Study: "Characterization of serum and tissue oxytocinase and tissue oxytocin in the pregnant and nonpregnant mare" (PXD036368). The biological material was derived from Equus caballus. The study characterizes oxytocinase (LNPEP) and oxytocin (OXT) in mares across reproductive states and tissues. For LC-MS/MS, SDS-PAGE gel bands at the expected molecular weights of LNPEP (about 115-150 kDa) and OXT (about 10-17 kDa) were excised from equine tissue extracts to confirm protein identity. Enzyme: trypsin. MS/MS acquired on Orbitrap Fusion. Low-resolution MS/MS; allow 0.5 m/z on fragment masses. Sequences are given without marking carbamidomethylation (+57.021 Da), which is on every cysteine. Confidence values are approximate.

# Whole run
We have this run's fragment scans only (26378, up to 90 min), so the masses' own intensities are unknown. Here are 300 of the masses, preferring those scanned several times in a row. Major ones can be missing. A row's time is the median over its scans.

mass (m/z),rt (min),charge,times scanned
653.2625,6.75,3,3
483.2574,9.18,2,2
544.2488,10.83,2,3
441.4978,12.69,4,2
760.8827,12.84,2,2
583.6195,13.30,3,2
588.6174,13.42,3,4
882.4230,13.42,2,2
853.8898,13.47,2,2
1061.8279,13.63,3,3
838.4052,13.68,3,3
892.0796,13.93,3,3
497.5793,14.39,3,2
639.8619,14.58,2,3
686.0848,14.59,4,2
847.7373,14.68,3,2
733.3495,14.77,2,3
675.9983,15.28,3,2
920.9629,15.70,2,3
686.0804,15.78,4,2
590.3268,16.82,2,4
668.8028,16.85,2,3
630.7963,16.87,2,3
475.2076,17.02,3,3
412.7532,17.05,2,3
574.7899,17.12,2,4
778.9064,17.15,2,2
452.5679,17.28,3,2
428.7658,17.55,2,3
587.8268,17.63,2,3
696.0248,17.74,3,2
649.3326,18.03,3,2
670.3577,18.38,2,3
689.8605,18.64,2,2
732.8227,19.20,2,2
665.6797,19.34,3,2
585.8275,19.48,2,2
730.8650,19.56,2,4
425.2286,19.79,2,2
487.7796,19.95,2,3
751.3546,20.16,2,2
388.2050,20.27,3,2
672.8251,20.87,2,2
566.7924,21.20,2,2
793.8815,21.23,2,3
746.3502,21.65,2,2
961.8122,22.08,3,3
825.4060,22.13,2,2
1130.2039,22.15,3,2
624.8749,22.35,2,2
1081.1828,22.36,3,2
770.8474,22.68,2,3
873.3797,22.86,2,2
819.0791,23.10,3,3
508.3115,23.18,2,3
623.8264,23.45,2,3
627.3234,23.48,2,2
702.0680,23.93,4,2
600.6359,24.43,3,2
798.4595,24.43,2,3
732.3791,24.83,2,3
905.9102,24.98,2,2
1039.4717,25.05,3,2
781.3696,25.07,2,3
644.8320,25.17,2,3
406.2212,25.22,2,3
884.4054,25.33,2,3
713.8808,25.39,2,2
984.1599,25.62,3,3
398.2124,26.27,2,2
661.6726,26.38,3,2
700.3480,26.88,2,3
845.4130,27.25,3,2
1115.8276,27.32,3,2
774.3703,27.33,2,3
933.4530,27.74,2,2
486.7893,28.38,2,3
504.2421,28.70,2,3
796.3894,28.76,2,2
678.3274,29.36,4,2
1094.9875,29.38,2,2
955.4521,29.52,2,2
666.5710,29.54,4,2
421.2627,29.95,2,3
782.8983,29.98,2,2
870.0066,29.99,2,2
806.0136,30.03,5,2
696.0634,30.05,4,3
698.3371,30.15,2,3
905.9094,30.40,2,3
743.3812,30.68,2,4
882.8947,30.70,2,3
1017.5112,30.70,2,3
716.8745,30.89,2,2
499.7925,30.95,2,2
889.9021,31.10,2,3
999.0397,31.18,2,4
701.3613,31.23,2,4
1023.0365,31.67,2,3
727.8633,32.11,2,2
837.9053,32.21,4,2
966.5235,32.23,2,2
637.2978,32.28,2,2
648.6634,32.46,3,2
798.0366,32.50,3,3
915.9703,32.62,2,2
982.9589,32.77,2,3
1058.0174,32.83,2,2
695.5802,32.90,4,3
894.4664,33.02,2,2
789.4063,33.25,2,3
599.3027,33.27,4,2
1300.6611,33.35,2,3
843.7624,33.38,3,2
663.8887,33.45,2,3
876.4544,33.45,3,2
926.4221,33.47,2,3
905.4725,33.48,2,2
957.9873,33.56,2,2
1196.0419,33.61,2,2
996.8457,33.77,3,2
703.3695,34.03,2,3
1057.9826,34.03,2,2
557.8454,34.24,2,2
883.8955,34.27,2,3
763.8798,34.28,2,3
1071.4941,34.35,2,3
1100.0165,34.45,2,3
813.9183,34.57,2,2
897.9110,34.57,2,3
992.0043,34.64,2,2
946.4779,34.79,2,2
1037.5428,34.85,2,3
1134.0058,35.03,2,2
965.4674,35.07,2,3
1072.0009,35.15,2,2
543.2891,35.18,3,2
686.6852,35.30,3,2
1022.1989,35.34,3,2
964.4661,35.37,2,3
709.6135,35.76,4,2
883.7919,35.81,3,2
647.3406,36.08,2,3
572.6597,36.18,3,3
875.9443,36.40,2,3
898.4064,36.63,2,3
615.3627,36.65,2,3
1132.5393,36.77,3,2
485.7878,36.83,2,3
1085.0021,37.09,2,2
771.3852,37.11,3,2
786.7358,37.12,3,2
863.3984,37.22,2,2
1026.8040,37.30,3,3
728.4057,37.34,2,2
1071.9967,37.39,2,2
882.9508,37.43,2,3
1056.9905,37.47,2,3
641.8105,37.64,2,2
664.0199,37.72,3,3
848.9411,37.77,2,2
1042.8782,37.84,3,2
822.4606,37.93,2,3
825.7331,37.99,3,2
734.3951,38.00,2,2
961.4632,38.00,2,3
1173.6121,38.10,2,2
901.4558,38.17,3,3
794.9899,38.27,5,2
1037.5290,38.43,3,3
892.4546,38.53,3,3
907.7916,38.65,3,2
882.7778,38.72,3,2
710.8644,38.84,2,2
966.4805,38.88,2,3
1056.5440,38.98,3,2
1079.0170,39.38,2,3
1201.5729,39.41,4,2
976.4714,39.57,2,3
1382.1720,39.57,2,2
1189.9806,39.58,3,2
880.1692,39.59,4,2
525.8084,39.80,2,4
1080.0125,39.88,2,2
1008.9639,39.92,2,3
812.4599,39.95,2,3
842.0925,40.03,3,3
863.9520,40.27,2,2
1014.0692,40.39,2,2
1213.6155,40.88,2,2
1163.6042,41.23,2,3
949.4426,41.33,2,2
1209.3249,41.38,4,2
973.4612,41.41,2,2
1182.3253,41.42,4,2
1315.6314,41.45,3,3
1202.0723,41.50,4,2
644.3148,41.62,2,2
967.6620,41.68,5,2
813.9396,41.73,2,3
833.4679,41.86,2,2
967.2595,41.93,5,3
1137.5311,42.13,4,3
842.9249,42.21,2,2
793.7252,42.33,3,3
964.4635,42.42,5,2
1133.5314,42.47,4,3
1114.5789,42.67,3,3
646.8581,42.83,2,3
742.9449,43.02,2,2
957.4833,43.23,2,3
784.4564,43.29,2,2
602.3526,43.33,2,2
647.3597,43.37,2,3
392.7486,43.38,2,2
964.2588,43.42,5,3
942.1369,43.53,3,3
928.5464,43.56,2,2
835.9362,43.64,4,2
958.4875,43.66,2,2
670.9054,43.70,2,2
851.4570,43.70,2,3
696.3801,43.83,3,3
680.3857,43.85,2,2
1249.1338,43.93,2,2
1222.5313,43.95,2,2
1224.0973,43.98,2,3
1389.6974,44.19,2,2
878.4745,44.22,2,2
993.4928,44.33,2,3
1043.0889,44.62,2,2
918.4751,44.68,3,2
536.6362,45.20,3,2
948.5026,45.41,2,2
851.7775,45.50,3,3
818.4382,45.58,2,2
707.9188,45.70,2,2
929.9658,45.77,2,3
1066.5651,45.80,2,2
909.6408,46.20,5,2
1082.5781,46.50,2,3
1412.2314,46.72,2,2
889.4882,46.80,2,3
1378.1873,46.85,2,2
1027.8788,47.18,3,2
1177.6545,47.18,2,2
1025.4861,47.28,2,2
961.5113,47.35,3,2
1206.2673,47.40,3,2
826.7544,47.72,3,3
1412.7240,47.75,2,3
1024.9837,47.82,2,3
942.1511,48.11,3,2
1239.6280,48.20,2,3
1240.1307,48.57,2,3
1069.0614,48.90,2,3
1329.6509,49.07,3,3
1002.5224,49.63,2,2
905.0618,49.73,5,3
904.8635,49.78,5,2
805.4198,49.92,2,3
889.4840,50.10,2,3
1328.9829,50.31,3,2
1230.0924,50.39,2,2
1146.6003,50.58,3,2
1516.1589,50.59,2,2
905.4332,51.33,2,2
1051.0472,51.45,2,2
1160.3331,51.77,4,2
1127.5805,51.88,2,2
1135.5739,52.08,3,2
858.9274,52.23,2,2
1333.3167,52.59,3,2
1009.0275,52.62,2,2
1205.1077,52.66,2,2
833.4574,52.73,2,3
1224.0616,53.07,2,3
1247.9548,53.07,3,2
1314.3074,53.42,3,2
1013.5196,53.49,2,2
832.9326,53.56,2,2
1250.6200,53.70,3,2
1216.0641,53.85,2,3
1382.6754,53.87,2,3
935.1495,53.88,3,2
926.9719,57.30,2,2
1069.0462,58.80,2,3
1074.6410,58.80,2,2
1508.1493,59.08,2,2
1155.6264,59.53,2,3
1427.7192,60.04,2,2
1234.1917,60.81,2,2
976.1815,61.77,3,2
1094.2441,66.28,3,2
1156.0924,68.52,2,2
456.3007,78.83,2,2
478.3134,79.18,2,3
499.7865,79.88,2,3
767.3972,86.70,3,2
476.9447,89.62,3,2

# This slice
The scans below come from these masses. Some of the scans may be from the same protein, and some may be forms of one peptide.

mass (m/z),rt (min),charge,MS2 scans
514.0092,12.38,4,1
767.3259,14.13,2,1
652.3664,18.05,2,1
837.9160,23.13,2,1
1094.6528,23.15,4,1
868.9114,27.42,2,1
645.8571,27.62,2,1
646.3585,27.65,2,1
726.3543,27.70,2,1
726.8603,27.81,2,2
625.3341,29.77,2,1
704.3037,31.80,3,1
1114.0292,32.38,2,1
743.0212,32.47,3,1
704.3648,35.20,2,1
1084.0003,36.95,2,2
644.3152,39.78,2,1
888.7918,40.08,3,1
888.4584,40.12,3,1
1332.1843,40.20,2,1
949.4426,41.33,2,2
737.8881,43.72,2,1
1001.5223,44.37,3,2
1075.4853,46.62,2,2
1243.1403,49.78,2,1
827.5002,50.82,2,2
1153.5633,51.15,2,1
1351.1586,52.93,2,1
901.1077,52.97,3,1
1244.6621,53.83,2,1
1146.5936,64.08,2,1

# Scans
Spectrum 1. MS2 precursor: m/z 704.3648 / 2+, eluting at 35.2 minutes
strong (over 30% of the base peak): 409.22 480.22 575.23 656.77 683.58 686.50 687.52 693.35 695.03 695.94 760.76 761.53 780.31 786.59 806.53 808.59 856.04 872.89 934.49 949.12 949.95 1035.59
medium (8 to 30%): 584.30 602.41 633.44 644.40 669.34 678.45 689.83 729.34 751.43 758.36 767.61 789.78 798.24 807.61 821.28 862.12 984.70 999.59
Annotation: 409.22 [y3 +FSR] | 480.22 [y4 +A] | 693.35 [y6 +NV] | 806.53 [y7 +L] | 934.49 [y8 +Q] | 1035.59 [y9 +T] | 602.41 [b6] | 999.59 [b10] | 584.30 [b6-H2O] | 807.61 [y7 iso1]
Hits:
1) DGSLTQLNVAFSR (confidence 0.99)
Protein: NADPH--cytochrome P450 reductase (POR, A0A9L0S2P0)

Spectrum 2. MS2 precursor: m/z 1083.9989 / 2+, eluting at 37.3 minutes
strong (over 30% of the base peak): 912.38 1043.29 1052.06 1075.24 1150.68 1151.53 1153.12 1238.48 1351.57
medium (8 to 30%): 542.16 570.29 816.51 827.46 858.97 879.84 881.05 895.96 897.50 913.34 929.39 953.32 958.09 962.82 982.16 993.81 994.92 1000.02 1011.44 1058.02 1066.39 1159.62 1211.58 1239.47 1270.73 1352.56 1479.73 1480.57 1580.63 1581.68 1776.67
Annotation: 827.46 [y7] | 1238.48 [y10 +YTM[Oxidation]] | 1351.57 [y11 +L] | 1479.73 [y12 +Q] | 1580.63 [y13 +T] | 1776.67 [y15 +PV] | 816.51 [b7] | 929.39 [b8 +L] | 879.84 [y15-H2O^2] | 570.29 [b5-NH3] | 912.38 [b8-NH3] | 913.34 [b8-NH3 iso1] | 1239.47 [y10 iso1] | 1352.56 [y11 iso1] | 1480.57 [y12 iso1] | 1581.68 [y13 iso1]
Hits:
1) QM[Oxidation]DPVTQLYTM[Oxidation]TSSLEYK (confidence 0.90)
Protein: CD166 antigen (ALCAM, A0A9L0TGI1)

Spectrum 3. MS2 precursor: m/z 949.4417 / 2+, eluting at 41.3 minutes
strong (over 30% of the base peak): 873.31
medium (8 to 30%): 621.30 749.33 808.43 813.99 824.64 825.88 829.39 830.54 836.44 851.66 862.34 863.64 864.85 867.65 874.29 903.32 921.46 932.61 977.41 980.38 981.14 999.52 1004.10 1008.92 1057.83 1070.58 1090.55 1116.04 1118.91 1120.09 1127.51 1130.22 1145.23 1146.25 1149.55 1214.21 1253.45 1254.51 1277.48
Annotation: 621.30 [y5] | 749.33 [y7 +GA] | 862.34 [y8 +I] | 977.41 [y9 +D] | 1090.55 [y10 +I] | 1253.45 [y11 +Y] | 863.64 [y15^2] | 808.43 [b7] | 921.46 [b8 +I] | 1149.55 [b10 +DI] | 1277.48 [b12 +GA] | 903.32 [b8-H2O] | 1254.51 [y11 iso1]
Hits:
1) GDETELYIDIGAYGEPR (confidence 0.90)
Protein: Delta(24)-sterol reductase (DHCR24, A0A9L0SHN5)

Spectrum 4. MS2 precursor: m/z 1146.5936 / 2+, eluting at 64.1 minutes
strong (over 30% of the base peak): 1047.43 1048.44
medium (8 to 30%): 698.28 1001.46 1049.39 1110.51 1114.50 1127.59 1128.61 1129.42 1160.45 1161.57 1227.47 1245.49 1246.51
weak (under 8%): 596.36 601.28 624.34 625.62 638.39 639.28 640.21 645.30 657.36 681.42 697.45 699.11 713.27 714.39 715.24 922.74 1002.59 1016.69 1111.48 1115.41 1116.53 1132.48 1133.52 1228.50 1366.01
Annotation: 1047.43 [y9] | 1160.45 [y10 +I] | 1132.48 [b9] | 1245.49 [b10 +I] | 645.30 [b5-H2O] | 1001.46 [b8-H2O] | 1114.50 [b9-H2O] | 1227.47 [b10-H2O] | 1002.59 [b8-H2O iso1] | 1048.44 [y9 iso1] | 1133.52 [b9 iso1] | 1161.57 [y10 iso1] | 1246.51 [b10 iso1]
Hits:
1) SIFWELQDIIPFGNNPVFR (confidence 0.60)
Protein: Delta(24)-sterol reductase (DHCR24, A0A9L0SHN5), if the peptide is right

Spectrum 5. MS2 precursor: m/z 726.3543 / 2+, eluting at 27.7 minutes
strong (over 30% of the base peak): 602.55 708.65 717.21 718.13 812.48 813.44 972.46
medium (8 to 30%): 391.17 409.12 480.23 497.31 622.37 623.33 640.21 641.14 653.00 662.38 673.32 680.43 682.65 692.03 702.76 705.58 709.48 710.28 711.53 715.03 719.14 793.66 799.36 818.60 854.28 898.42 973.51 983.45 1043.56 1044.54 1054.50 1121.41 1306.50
Annotation: 812.48 [y8] | 972.46 [y9 +C] | 1043.56 [y10 +A] | 602.55 [y11^2 +C] | 653.00 [y12^2 +T] | 409.12 [b3 +FTC] | 480.23 [b4 +A] | 640.21 [b5 +C] | 1121.41 [b10] | 391.17 [b3-H2O] | 717.21 [parent-H2O^2] | 641.14 [b5 iso1] | 813.44 [y8 iso1] | 973.51 [y9 iso1] | 1044.54 [y10 iso1]
Hits:
1) FTCACPDGLVLAK (confidence 0.99)
Protein: Low density lipoprotein receptor (LDLR, F7CG52)

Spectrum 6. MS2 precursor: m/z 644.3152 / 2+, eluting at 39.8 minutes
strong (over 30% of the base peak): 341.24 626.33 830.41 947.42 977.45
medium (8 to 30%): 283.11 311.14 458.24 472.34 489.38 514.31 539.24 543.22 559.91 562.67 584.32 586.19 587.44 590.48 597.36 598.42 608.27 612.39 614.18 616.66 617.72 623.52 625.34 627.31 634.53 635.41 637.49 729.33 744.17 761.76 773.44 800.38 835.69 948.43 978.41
Annotation: 341.24 [y3 +PPK] | 587.44 [y5 +M[Oxidation]V] | 773.44 [y6 +W] | 830.41 [y7 +G] | 977.45 [y8 +F] | 489.38 [y8^2] | 311.14 [b2 +YF] | 458.24 [b3 +F] | 947.42 [b7] | 283.11 [a2] | 635.41 [parent-H2O^2] | 948.43 [b7 iso1] | 978.41 [y8 iso1]
Hits:
1) YFFGWM[Oxidation]VPPK (confidence 0.99)
Protein: Delta(24)-sterol reductase (DHCR24, A0A9L0SHN5)

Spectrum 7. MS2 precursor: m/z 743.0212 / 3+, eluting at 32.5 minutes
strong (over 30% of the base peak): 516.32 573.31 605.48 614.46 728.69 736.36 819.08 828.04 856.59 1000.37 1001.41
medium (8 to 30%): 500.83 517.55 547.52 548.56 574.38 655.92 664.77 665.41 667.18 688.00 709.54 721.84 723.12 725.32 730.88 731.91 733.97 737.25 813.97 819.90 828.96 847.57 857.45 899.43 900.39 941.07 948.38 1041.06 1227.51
Annotation: 516.32 [y5] | 573.31 [y6 +G] | 736.36 [y7 +Y] | 899.43 [y8 +Y] | 1000.37 [y9 +T] | 500.83 [y9^2] | 1227.51 [b11] | 614.46 [b11^2] | 828.04 [b14^2 +TYY] | 856.59 [b15^2 +G] | 948.38 [b17^2 +PS] | 1041.06 [b19^2 +GQ] | 605.48 [b11-H2O^2] | 655.92 [b12-H2O^2] | 819.08 [b14-H2O^2] | 847.57 [b15-H2O^2] | 664.77 [b12^2 or y12-H2O^2] | 574.38 [y6 iso1] | 737.25 [y7 iso1] | 900.39 [y8 iso1] | 1001.41 [y9 iso1]
Hits:
1) ADLHVPFTCSVTYYGPSGQK (confidence 0.90)
Protein: CD166 antigen (ALCAM, A0A9L0TGI1)

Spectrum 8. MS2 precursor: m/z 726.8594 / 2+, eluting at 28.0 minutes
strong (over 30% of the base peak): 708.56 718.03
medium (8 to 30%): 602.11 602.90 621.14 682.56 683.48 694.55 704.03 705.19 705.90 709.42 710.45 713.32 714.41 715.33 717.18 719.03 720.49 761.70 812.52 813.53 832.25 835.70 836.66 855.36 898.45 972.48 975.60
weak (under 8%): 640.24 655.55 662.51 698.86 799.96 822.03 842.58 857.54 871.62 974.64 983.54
Annotation: nothing assigned
Hits: unidentified

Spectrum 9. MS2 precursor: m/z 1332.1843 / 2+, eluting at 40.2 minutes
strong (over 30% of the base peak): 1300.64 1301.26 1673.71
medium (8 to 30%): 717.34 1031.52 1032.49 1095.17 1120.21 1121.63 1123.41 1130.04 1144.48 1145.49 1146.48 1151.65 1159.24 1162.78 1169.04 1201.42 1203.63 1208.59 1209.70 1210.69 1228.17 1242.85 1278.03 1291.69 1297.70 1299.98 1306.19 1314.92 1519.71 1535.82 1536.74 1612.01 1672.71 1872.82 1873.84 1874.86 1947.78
Annotation: 717.34 [y7] | 1031.52 [y10 +SLN] | 1144.48 [y11 +L] | 1535.82 [y14 +YLD] | 1672.71 [y15 +H] | 1872.82 [y17 +TV] | 1123.41 [y21^2] | 1291.69 [b12] | 1519.71 [b14 +LD] | 1208.59 [b23^2] | 1145.49 [y11 iso1] | 1536.74 [y14 iso1] | 1873.84 [y17 iso1]
Hits:
1) SM[Oxidation]IASTAITVHYLDLSLNPSGEVTK (confidence 0.90)
Protein: CD166 antigen (ALCAM, A0A9L0TGI1)

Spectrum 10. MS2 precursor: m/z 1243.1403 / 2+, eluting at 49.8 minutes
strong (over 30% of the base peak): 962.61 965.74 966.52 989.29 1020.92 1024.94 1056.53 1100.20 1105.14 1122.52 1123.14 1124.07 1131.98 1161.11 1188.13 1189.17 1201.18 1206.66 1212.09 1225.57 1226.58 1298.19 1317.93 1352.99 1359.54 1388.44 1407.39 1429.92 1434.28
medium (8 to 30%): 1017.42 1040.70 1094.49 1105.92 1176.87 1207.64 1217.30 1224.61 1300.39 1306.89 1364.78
Annotation: nothing assigned
Hits: unassigned

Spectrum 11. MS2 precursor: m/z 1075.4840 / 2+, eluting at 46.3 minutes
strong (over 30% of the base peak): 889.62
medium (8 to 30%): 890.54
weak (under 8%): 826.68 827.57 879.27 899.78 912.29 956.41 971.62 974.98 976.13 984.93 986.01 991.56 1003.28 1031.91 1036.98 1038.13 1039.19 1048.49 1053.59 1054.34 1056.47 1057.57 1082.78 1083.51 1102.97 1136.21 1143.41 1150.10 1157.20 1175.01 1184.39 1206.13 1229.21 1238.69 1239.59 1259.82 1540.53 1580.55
Annotation: 912.29 [b8] | 956.41 [y8-H2O]
Hits:
1) [Gln->pyro-Glu]-QM[Oxidation]DPVTQLYTM[Oxidation]TSSLEYK (confidence 0.60)
Protein: CD166 antigen (ALCAM, A0A9L0TGI1), if the peptide is right

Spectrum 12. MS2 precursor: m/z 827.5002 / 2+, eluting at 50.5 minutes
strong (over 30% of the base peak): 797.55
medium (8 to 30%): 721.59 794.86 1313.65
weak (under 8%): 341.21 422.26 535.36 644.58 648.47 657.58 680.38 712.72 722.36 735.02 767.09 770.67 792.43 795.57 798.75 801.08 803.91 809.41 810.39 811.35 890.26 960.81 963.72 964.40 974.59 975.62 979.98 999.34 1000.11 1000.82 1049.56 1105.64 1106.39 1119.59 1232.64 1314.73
Annotation: 422.26 [y3 +FQK] | 535.36 [y4 +I] | 648.47 [y5 +I] | 974.59 [y9] | 1313.65 [y12 +PLE] | 657.58 [y12^2] | 721.59 [y13^2 +Q] | 341.21 [b3 +VLQ] | 680.38 [b6 +PLE] | 1232.64 [b12] | 975.62 [y9 iso1] | 1314.73 [y12 iso1]
Hits:
1) VLQPLEGAVVIIFQK (confidence 0.90)
Protein: CD166 antigen (ALCAM, A0A9L0TGI1)

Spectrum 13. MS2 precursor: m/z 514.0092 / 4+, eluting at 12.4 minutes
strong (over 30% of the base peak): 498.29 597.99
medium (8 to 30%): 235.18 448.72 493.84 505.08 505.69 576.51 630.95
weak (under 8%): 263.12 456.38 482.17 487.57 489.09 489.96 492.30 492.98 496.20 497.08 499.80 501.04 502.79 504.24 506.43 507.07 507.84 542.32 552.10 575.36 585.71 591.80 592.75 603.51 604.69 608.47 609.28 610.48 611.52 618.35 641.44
Annotation: 597.99 [y15^3] | 630.95 [y16^3 +V] | 263.12 [b2 +YV] | 235.18 [a2]
Hits:
1) YVHKDETM[Oxidation]RPSTAFQVK (confidence 0.90)
Protein: Contactin-1 (CNTN1, A0A3Q2I6U4)

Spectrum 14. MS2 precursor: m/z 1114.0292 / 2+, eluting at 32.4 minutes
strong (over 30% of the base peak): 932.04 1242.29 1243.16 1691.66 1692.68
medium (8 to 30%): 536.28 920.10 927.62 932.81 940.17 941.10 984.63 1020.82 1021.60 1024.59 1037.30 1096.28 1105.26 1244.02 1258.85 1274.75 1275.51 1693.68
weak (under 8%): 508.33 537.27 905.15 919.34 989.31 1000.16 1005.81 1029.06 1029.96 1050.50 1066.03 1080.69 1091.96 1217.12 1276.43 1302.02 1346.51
Annotation: 1000.16 [y9] | 1346.51 [y12 +CSV] | 1691.66 [y15 +PFT] | 1020.82 [y18^2 +LHV] | 536.28 [b5] | 508.33 [a5] | 1105.26 [parent-H2O^2] | 537.27 [b5 iso1] | 1692.68 [y15 iso1]
Hits:
1) ADLHVPFTCSVTYYGPSGQK (confidence 0.90)
Protein: CD166 antigen (ALCAM, A0A9L0TGI1)

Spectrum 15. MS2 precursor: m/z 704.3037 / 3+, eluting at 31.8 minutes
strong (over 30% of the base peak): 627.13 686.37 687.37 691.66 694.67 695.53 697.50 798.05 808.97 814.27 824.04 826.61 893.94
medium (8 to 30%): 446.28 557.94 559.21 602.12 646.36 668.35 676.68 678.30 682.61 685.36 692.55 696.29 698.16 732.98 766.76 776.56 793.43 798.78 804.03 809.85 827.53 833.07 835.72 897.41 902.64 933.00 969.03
Annotation: 446.28 [y4] | 559.21 [y5 +L] | 646.36 [y6 +S] | 793.43 [y7 +F] | 685.36 [y12^2] | 602.12 [b11^2] | 732.98 [b13^2 +DF] | 776.56 [b14^2 +S] | 833.07 [b15^2 +L] | 897.41 [b16^2 +E] | 933.00 [b17^2 +A] | 824.04 [b15-H2O^2] | 698.16 [parent-H2O^3]
Hits:
1) HGDTWGSVCDSDFSLEAAR at M+1 (confidence 0.99)
Protein: Scavenger receptor cysteine-rich type 1 protein M130 (CD163, A0A9L0SDX4)

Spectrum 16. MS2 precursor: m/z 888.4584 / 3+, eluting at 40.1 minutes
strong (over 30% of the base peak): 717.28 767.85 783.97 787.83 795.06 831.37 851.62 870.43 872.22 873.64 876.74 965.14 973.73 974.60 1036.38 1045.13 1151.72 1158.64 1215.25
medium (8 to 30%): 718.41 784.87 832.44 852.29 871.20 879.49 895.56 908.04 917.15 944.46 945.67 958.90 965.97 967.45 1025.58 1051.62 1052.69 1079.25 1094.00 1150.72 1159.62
Annotation: 717.28 [y7] | 831.37 [y8 +N] | 944.46 [y9 +L] | 1158.64 [y22^2] | 1215.25 [y23^2 +I] | 917.15 [b17^2] | 908.04 [b17-H2O^2] | 718.41 [y7 iso1] | 832.44 [y8 iso1]
Hits:
1) SM[Oxidation]IASTAITVHYLDLSLNPSGEVTK (confidence 0.90)
Protein: CD166 antigen (ALCAM, A0A9L0TGI1)

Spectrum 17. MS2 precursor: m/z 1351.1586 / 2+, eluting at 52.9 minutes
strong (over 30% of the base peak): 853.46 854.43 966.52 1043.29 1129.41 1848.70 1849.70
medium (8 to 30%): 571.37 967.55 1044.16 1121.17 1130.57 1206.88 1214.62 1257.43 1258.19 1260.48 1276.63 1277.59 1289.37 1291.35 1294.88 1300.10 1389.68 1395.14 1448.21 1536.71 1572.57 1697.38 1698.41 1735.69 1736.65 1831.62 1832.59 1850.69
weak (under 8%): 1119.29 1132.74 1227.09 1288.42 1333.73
Annotation: 571.37 [y5] | 853.46 [y8 +PGQ] | 966.52 [y9 +L] | 1129.41 [y10 +Y] | 1276.63 [y11 +F] | 1389.68 [y12 +L] | 1536.71 [y13 +F] | 1043.29 [y18^2] | 1214.62 [y22^2] | 1572.57 [b14] | 1735.69 [b15 +Y] | 1848.70 [b16 +L] | 854.43 [y8 iso1] | 967.55 [y9 iso1] | 1130.57 [y10 iso1] | 1277.59 [y11 iso1] | 1736.65 [b15 iso1] | 1849.70 [b16 iso1]
Hits:
1) CLGN[Deamidated]GNPPPQEFLFYLPGQPEGIR (confidence 0.70)
2) CLGNGN[Deamidated]PPPQEFLFYLPGQPEGIR (confidence 0.15)
Protein: CD166 antigen (ALCAM, A0A9L0TGI1)

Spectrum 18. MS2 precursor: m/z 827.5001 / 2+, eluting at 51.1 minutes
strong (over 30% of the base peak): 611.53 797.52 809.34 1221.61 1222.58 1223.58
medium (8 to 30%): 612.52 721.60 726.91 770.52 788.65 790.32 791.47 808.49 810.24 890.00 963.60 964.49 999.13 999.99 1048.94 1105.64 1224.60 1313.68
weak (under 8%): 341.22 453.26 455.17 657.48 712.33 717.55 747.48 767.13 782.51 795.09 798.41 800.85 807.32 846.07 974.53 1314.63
The same precursor as scan 12. Shared peaks include scan 12's b3, y9, y12, y12^2 and y13^2.
Annotation: 747.48 [y6] | 974.53 [y9 +GAV] | 1313.68 [y12 +PLE] | 657.48 [y12^2] | 721.60 [y13^2 +Q] | 341.22 [b3 +VLQ] | 808.49 [b8] | 712.33 [y13-H2O^2] | 790.32 [b8-H2O] | 1314.63 [y12 iso1]
Hits:
1) VLQPLEGAVVIIFQK (confidence 0.90)
Protein: CD166 antigen (ALCAM, A0A9L0TGI1)

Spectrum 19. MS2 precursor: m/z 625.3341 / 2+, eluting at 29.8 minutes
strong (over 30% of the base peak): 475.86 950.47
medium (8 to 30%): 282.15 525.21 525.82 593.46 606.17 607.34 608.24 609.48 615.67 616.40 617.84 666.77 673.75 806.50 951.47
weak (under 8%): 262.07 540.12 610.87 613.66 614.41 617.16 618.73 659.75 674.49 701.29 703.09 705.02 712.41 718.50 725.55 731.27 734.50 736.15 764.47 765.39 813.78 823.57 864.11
Annotation: 950.47 [y8] | 475.86 [y8^2] | 525.21 [b5] | 282.15 [b3-H2O] | 734.50 [b7-H2O] | 616.40 [parent-H2O^2] | 951.47 [y8 iso1]
Hits:
1) LSVPQNLM[Oxidation]FGK (confidence 0.90)
Protein: CD166 antigen (ALCAM, A0A9L0TGI1)

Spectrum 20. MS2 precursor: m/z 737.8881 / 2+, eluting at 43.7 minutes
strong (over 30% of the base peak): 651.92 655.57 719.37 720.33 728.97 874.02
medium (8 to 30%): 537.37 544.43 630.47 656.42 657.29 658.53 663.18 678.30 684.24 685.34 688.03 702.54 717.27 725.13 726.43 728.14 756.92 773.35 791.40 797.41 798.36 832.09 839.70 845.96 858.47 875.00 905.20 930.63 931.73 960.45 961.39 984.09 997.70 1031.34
Annotation: 537.37 [y4] | 684.24 [y5 +F] | 797.41 [y6 +L] | 960.45 [y7 +Y] | 1031.34 [y8 +A] | 651.92 [y11^2 +GTI] | 702.54 [y12^2 +T] | 678.30 [b7] | 791.40 [b8 +L] | 773.35 [b8-H2O] | 728.97 [parent-H2O^2] | 685.34 [y5 iso1] | 961.39 [y7 iso1]
Hits:
1) ATGTIAYLFFTNR (confidence 0.99)
Protein: Low density lipoprotein receptor (LDLR, F7CG52)

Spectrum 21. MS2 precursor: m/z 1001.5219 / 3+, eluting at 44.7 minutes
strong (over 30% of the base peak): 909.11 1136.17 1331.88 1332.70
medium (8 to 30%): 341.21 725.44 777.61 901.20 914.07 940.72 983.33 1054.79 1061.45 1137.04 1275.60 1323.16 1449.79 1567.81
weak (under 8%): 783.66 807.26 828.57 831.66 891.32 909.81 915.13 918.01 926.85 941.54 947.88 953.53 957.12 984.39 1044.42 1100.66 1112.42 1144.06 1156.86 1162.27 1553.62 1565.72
Annotation: 341.21 [y3 +PPK] | 1449.79 [y13] | 725.44 [y13^2] | 807.26 [y14^2 +Y] | 1553.62 [b13] | 777.61 [b13^2] | 940.72 [b16^2 +PTE] | 1054.79 [b18^2 +QV] | 1275.60 [b22^2] | 1331.88 [b23^2 +L] | 1323.16 [b23-NH3^2 or b23-H2O^2]
Hits:
1) TVHSEQAVFDIYYPTEQVTIQVLPPK (confidence 0.90)
Protein: CD166 antigen (ALCAM, A0A9L0TGI1)

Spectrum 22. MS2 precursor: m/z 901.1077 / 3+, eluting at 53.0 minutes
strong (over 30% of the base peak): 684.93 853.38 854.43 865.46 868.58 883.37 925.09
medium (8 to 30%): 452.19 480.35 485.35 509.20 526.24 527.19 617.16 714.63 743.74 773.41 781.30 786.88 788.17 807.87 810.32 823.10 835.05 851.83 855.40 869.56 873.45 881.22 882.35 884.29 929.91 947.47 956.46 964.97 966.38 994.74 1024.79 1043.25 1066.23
Annotation: 853.38 [y8] | 966.38 [y9 +L] | 994.74 [y17^2] | 1043.25 [y18^2 +P] | 617.16 [b6] | 786.88 [b14^2] | 868.58 [b15^2 +Y] | 925.09 [b16^2 +L] | 1066.23 [b19^2 +PGQ] | 854.43 [y8 iso1]
Hits:
1) CLGN[Deamidated]GNPPPQEFLFYLPGQPEGIR (confidence 0.45)
2) CLGNGN[Deamidated]PPPQEFLFYLPGQPEGIR (confidence 0.10)
Protein: CD166 antigen (ALCAM, A0A9L0TGI1), if the peptide is right

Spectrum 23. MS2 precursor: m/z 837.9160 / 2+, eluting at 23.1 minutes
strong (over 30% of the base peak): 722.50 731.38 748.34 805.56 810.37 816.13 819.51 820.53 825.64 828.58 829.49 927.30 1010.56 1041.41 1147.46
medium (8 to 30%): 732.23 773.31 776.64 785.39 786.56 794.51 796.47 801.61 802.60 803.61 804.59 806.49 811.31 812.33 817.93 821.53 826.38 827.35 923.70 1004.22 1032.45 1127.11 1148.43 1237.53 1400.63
Annotation: 748.34 [y6] | 1010.56 [y8 +FD] | 1147.46 [y9 +H] | 731.38 [y12^2 +NSI] | 927.30 [b8] | 1041.41 [b9 +N] | 1237.53 [b11 +PV] | 1400.63 [b12 +Y] | 828.58 [parent-H2O^2] | 1148.43 [y9 iso1]
Hits:
1) NVNSIHFDNPVYQK (confidence 0.99)
Protein: Low density lipoprotein receptor (LDLR, F7CG52)

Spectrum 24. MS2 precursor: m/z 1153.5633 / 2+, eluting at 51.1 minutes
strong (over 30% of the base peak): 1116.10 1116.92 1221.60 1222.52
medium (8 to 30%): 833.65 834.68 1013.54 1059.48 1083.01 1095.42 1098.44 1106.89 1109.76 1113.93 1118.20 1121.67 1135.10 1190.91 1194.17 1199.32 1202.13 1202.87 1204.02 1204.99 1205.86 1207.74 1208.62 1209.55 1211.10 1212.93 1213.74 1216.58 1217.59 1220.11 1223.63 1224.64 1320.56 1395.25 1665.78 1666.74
Annotation: nothing assigned
Hits: unassigned

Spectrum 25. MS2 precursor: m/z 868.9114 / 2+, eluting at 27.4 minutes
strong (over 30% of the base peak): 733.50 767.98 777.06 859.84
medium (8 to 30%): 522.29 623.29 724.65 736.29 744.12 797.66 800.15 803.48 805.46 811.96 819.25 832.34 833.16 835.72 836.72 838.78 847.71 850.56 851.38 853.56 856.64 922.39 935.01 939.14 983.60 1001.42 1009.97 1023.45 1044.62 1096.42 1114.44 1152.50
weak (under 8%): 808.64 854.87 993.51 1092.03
Annotation: 522.29 [y4] | 623.29 [y5 +T] | 736.29 [y6 +I] | 922.39 [y7 +W] | 1023.45 [y8 +T] | 1152.50 [y9 +E] | 733.50 [y12^2 +PSE] | 777.06 [y13^2 +S] | 1001.42 [b9] | 1114.44 [b10 +I] | 767.98 [y13-H2O^2] | 1096.42 [b10-H2O] | 859.84 [parent-H2O^2]
Hits:
1) LASPSEETWITCTNK (confidence 0.99)
Protein: Scavenger receptor cysteine-rich type 1 protein M130 (CD163, A0A9L0SDX4)

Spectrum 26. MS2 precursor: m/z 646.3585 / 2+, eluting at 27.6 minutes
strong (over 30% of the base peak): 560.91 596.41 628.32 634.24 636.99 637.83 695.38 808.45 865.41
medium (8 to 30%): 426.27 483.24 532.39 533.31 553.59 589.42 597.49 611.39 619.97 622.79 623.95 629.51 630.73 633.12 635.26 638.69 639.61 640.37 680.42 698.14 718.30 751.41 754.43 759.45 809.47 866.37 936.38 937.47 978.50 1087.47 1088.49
Annotation: 532.39 [y5] | 695.38 [y6 +Y] | 808.45 [y7 +L] | 865.41 [y8 +G] | 936.38 [y9 +A] | 560.91 [y11^2 +LA] | 426.27 [b5] | 483.24 [b6 +G] | 596.41 [b7 +L] | 759.45 [b8 +Y] | 1087.47 [b11 +DNV] | 636.99 [parent-H2O^2] | 809.47 [y7 iso1] | 866.37 [y8 iso1] | 937.47 [y9 iso1] | 1088.49 [b11 iso1]
Hits:
1) AVLAAGLYDNVGK at M+1 (confidence 0.99)
Protein: ATP-dependent RNA helicase DHX29 (DHX29, A0A9L0TQB1)

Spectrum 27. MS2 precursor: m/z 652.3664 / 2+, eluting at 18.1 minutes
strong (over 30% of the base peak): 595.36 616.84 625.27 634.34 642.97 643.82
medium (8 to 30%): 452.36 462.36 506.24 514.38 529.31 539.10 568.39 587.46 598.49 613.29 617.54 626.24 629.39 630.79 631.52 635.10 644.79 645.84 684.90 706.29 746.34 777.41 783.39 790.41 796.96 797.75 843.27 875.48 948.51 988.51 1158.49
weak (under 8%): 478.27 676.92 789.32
Annotation: 746.34 [y6] | 875.48 [y7 +E] | 988.51 [y8 +L] | 568.39 [y9^2 +F] | 616.84 [y10^2 +P] | 642.97 [parent-H2O^2]
Hits:
1) APFLETEQLKK (confidence 0.99)
Protein: CD166 antigen (ALCAM, A0A9L0TGI1)

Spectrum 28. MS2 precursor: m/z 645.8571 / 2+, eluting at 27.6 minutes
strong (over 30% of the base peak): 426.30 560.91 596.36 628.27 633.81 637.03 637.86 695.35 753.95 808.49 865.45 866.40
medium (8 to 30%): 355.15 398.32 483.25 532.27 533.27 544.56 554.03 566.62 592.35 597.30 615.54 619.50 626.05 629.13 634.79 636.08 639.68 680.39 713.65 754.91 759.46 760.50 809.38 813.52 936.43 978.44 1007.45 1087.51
Annotation: 532.27 [y5] | 695.35 [y6 +Y] | 808.49 [y7 +L] | 865.45 [y8 +G] | 936.43 [y9 +A] | 1007.45 [y10 +A] | 560.91 [y11^2 +L] | 355.15 [b4] | 426.30 [b5 +A] | 483.25 [b6 +G] | 596.36 [b7 +L] | 759.46 [b8 +Y] | 1087.51 [b11 +DNV] | 398.32 [a5] | 637.03 [parent-H2O^2] | 597.30 [b7 iso1] | 809.38 [y7 iso1] | 866.40 [y8 iso1]
Hits:
1) AVLAAGLYDNVGK (confidence 0.99)
Protein: ATP-dependent RNA helicase DHX29 (DHX29, A0A9L0TQB1)

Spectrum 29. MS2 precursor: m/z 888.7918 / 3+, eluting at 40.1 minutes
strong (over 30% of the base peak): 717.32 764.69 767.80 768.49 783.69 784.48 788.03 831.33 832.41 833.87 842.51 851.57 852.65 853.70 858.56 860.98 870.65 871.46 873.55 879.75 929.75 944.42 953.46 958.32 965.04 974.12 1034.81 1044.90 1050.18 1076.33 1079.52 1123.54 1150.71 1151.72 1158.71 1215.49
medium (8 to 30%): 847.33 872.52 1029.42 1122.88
Annotation: 717.32 [y7] | 831.33 [y8 +N] | 944.42 [y9 +L] | 768.49 [y14^2] | 1029.42 [y19^2] | 1079.52 [y20^2 +T] | 1123.54 [y21^2 +S] | 1158.71 [y22^2 +A] | 1215.49 [y23^2 +I] | 974.12 [b18^2] | 832.41 [y8 iso1]
Hits:
1) SM[Oxidation]IASTAITVHYLDLSLNPSGEVTK at M+1 (confidence 0.90)
Protein: CD166 antigen (ALCAM, A0A9L0TGI1)

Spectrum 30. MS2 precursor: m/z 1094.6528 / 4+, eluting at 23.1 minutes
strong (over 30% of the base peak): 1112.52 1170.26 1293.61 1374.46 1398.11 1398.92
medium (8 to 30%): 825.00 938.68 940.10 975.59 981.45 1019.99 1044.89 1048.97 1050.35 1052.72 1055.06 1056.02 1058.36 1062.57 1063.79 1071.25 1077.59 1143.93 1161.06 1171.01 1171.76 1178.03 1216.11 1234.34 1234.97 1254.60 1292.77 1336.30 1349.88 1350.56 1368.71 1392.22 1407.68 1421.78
Annotation: 825.00 [y14^2] | 940.10 [y16^2 +DD] | 1055.06 [y18^2 +DD] | 1112.52 [y19^2 +D] | 1170.26 [y20^2 +D] | 1234.97 [y21^2 +E] | 1349.88 [y23^2 +DD] | 938.68 [y24^3 +D] | 1058.36 [y27^3 +DDE] | 1178.03 [y30^3 +DED] | 1374.46 [y35^3] | 1398.11 [y36^3 +A] | 1421.78 [y37^3 +A]
Hits:
1) LAADEDDDDEDDDEDDDEDDDDDDFDEEEAEEKAPVKK (confidence 0.99)
Protein: Nucleophosmin (NPM1, F6X9D3)

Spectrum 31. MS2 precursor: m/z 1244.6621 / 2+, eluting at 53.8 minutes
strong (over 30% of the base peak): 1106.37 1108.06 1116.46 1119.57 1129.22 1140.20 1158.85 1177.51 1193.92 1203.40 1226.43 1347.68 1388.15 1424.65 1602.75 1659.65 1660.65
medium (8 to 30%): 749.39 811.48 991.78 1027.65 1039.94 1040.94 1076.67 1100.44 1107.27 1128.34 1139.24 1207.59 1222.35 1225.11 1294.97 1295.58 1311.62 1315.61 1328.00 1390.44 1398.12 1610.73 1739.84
Annotation: 749.39 [y6] | 1106.37 [y9 +PFI] | 1177.51 [y10 +A] | 1347.68 [y12 +GI] | 1602.75 [y15 +PGT] | 1659.65 [y16 +G] | 1108.06 [y21^2] | 1158.85 [y22^2 +T] | 1311.62 [b14] | 1739.84 [b18] | 811.48 [b8-H2O] | 1107.27 [y9 iso1] | 1660.65 [y16 iso1]
Hits:
1) ATTPVIM[Oxidation]VGPGTGIAPFIGFIQER (confidence 0.90)
Protein: NADPH--cytochrome P450 reductase (POR, A0A9L0S2P0)

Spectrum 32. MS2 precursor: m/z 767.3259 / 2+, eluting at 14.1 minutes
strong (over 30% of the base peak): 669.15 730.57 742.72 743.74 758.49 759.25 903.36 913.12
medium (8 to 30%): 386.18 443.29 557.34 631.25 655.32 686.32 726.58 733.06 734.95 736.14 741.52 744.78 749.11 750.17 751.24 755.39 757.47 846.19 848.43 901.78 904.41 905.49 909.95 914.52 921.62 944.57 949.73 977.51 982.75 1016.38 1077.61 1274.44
Annotation: 386.18 [y4] | 443.29 [y5 +G] | 557.34 [y6 +N] | 686.32 [y7 +E] | 846.19 [y8 +C] | 903.36 [y9 +G] | 1016.38 [y10 +L] | 1274.44 [y12 +EE] | 631.25 [b5] | 848.43 [b7 +GC] | 977.51 [b8 +E] | 758.49 [parent-H2O^2] | 904.41 [y9 iso1]
Hits:
1) VCEELGCENGPGGR (confidence 0.99)
Protein: ATP-dependent RNA helicase DHX29 (DHX29, A0A9L0TQB1)

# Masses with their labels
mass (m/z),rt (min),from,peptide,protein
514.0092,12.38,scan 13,YVHKDETM[Oxidation]RPSTAFQVK,CNTN1
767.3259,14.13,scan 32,VCEELGCENGPGGR,DHX29
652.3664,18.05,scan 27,APFLETEQLKK,ALCAM
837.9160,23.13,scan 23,NVNSIHFDNPVYQK,LDLR
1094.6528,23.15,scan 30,LAADEDDDDEDDDEDDDEDDDDDDFDEEEAEEKAPVKK,NPM1
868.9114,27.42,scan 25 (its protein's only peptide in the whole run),LASPSEETWITCTNK,CD163 (rests on one peptide)
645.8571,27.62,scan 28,AVLAAGLYDNVGK,DHX29
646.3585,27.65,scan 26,AVLAAGLYDNVGK at M+1,DHX29
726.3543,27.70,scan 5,FTCACPDGLVLAK,LDLR
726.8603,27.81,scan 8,no label,-
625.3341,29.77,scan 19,LSVPQNLM[Oxidation]FGK,ALCAM
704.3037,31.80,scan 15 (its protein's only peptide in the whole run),HGDTWGSVCDSDFSLEAAR at M+1,CD163 (rests on one peptide)
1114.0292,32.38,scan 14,ADLHVPFTCSVTYYGPSGQK,ALCAM
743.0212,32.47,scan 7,ADLHVPFTCSVTYYGPSGQK,ALCAM
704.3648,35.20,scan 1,DGSLTQLNVAFSR,POR
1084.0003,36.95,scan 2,QM[Oxidation]DPVTQLYTM[Oxidation]TSSLEYK,ALCAM
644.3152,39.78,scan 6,YFFGWM[Oxidation]VPPK,DHCR24
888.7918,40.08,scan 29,SM[Oxidation]IASTAITVHYLDLSLNPSGEVTK at M+1,ALCAM
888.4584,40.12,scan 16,SM[Oxidation]IASTAITVHYLDLSLNPSGEVTK,ALCAM
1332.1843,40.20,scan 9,SM[Oxidation]IASTAITVHYLDLSLNPSGEVTK,ALCAM
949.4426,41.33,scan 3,GDETELYIDIGAYGEPR,DHCR24
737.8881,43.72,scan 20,ATGTIAYLFFTNR,LDLR
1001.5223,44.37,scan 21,TVHSEQAVFDIYYPTEQVTIQVLPPK,ALCAM
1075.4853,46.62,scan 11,[Gln->pyro-Glu]-QM[Oxidation]DPVTQLYTM[Oxidation]TSSLEYK (uncertain),"ALCAM, if the peptide is right"
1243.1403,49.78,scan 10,no label,-
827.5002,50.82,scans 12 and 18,VLQPLEGAVVIIFQK,ALCAM
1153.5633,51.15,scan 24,no label,-
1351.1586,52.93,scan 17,CLGN[Deamidated]GNPPPQEFLFYLPGQPEGIR (site uncertain),ALCAM
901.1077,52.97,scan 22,CLGN[Deamidated]GNPPPQEFLFYLPGQPEGIR (only a guess),"ALCAM, if the peptide is right"
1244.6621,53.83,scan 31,ATTPVIM[Oxidation]VGPGTGIAPFIGFIQER,POR
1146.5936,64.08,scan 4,SIFWELQDIIPFGNNPVFR (uncertain),"DHCR24, if the peptide is right"

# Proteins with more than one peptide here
- Scans 1 and 31: 2 peptides of NADPH--cytochrome P450 reductase (POR, A0A9L0S2P0). These scans cover residues 583-606 and 644-656 of its 737 residues.
- Scans 2, 7, 9, 12, 14, 16, 17, 18, 19, 21, 27 and 29: 8 peptides of CD166 antigen (ALCAM, A0A9L0TGI1). These scans cover residues 45-55, 143-153, 176-208, 212-257, 270-293 and 320-344 of its 583 residues. Scans 11 and 22 may belong here too.
- Scans 3 and 6: 2 peptides of Delta(24)-sterol reductase (DHCR24, A0A9L0SHN5). These scans cover residues 353-362 and 498-514 of its 586 residues. Scan 4 may belong here too.
- Scans 5, 20 and 23: 3 peptides of Low density lipoprotein receptor (LDLR, F7CG52). These scans cover residues 395-407, 741-753 and 865-878 of its 908 residues.
- Scans 15 and 25: 2 peptides of Scavenger receptor cysteine-rich type 1 protein M130 (CD163, A0A9L0SDX4). These scans cover residues 517-535 and 936-950 of its 1136 residues.
- Scans 26, 28 and 32: 2 peptides of ATP-dependent RNA helicase DHX29 (DHX29, A0A9L0TQB1). These scans cover residues 640-653 and 1216-1228 of its 1357 residues.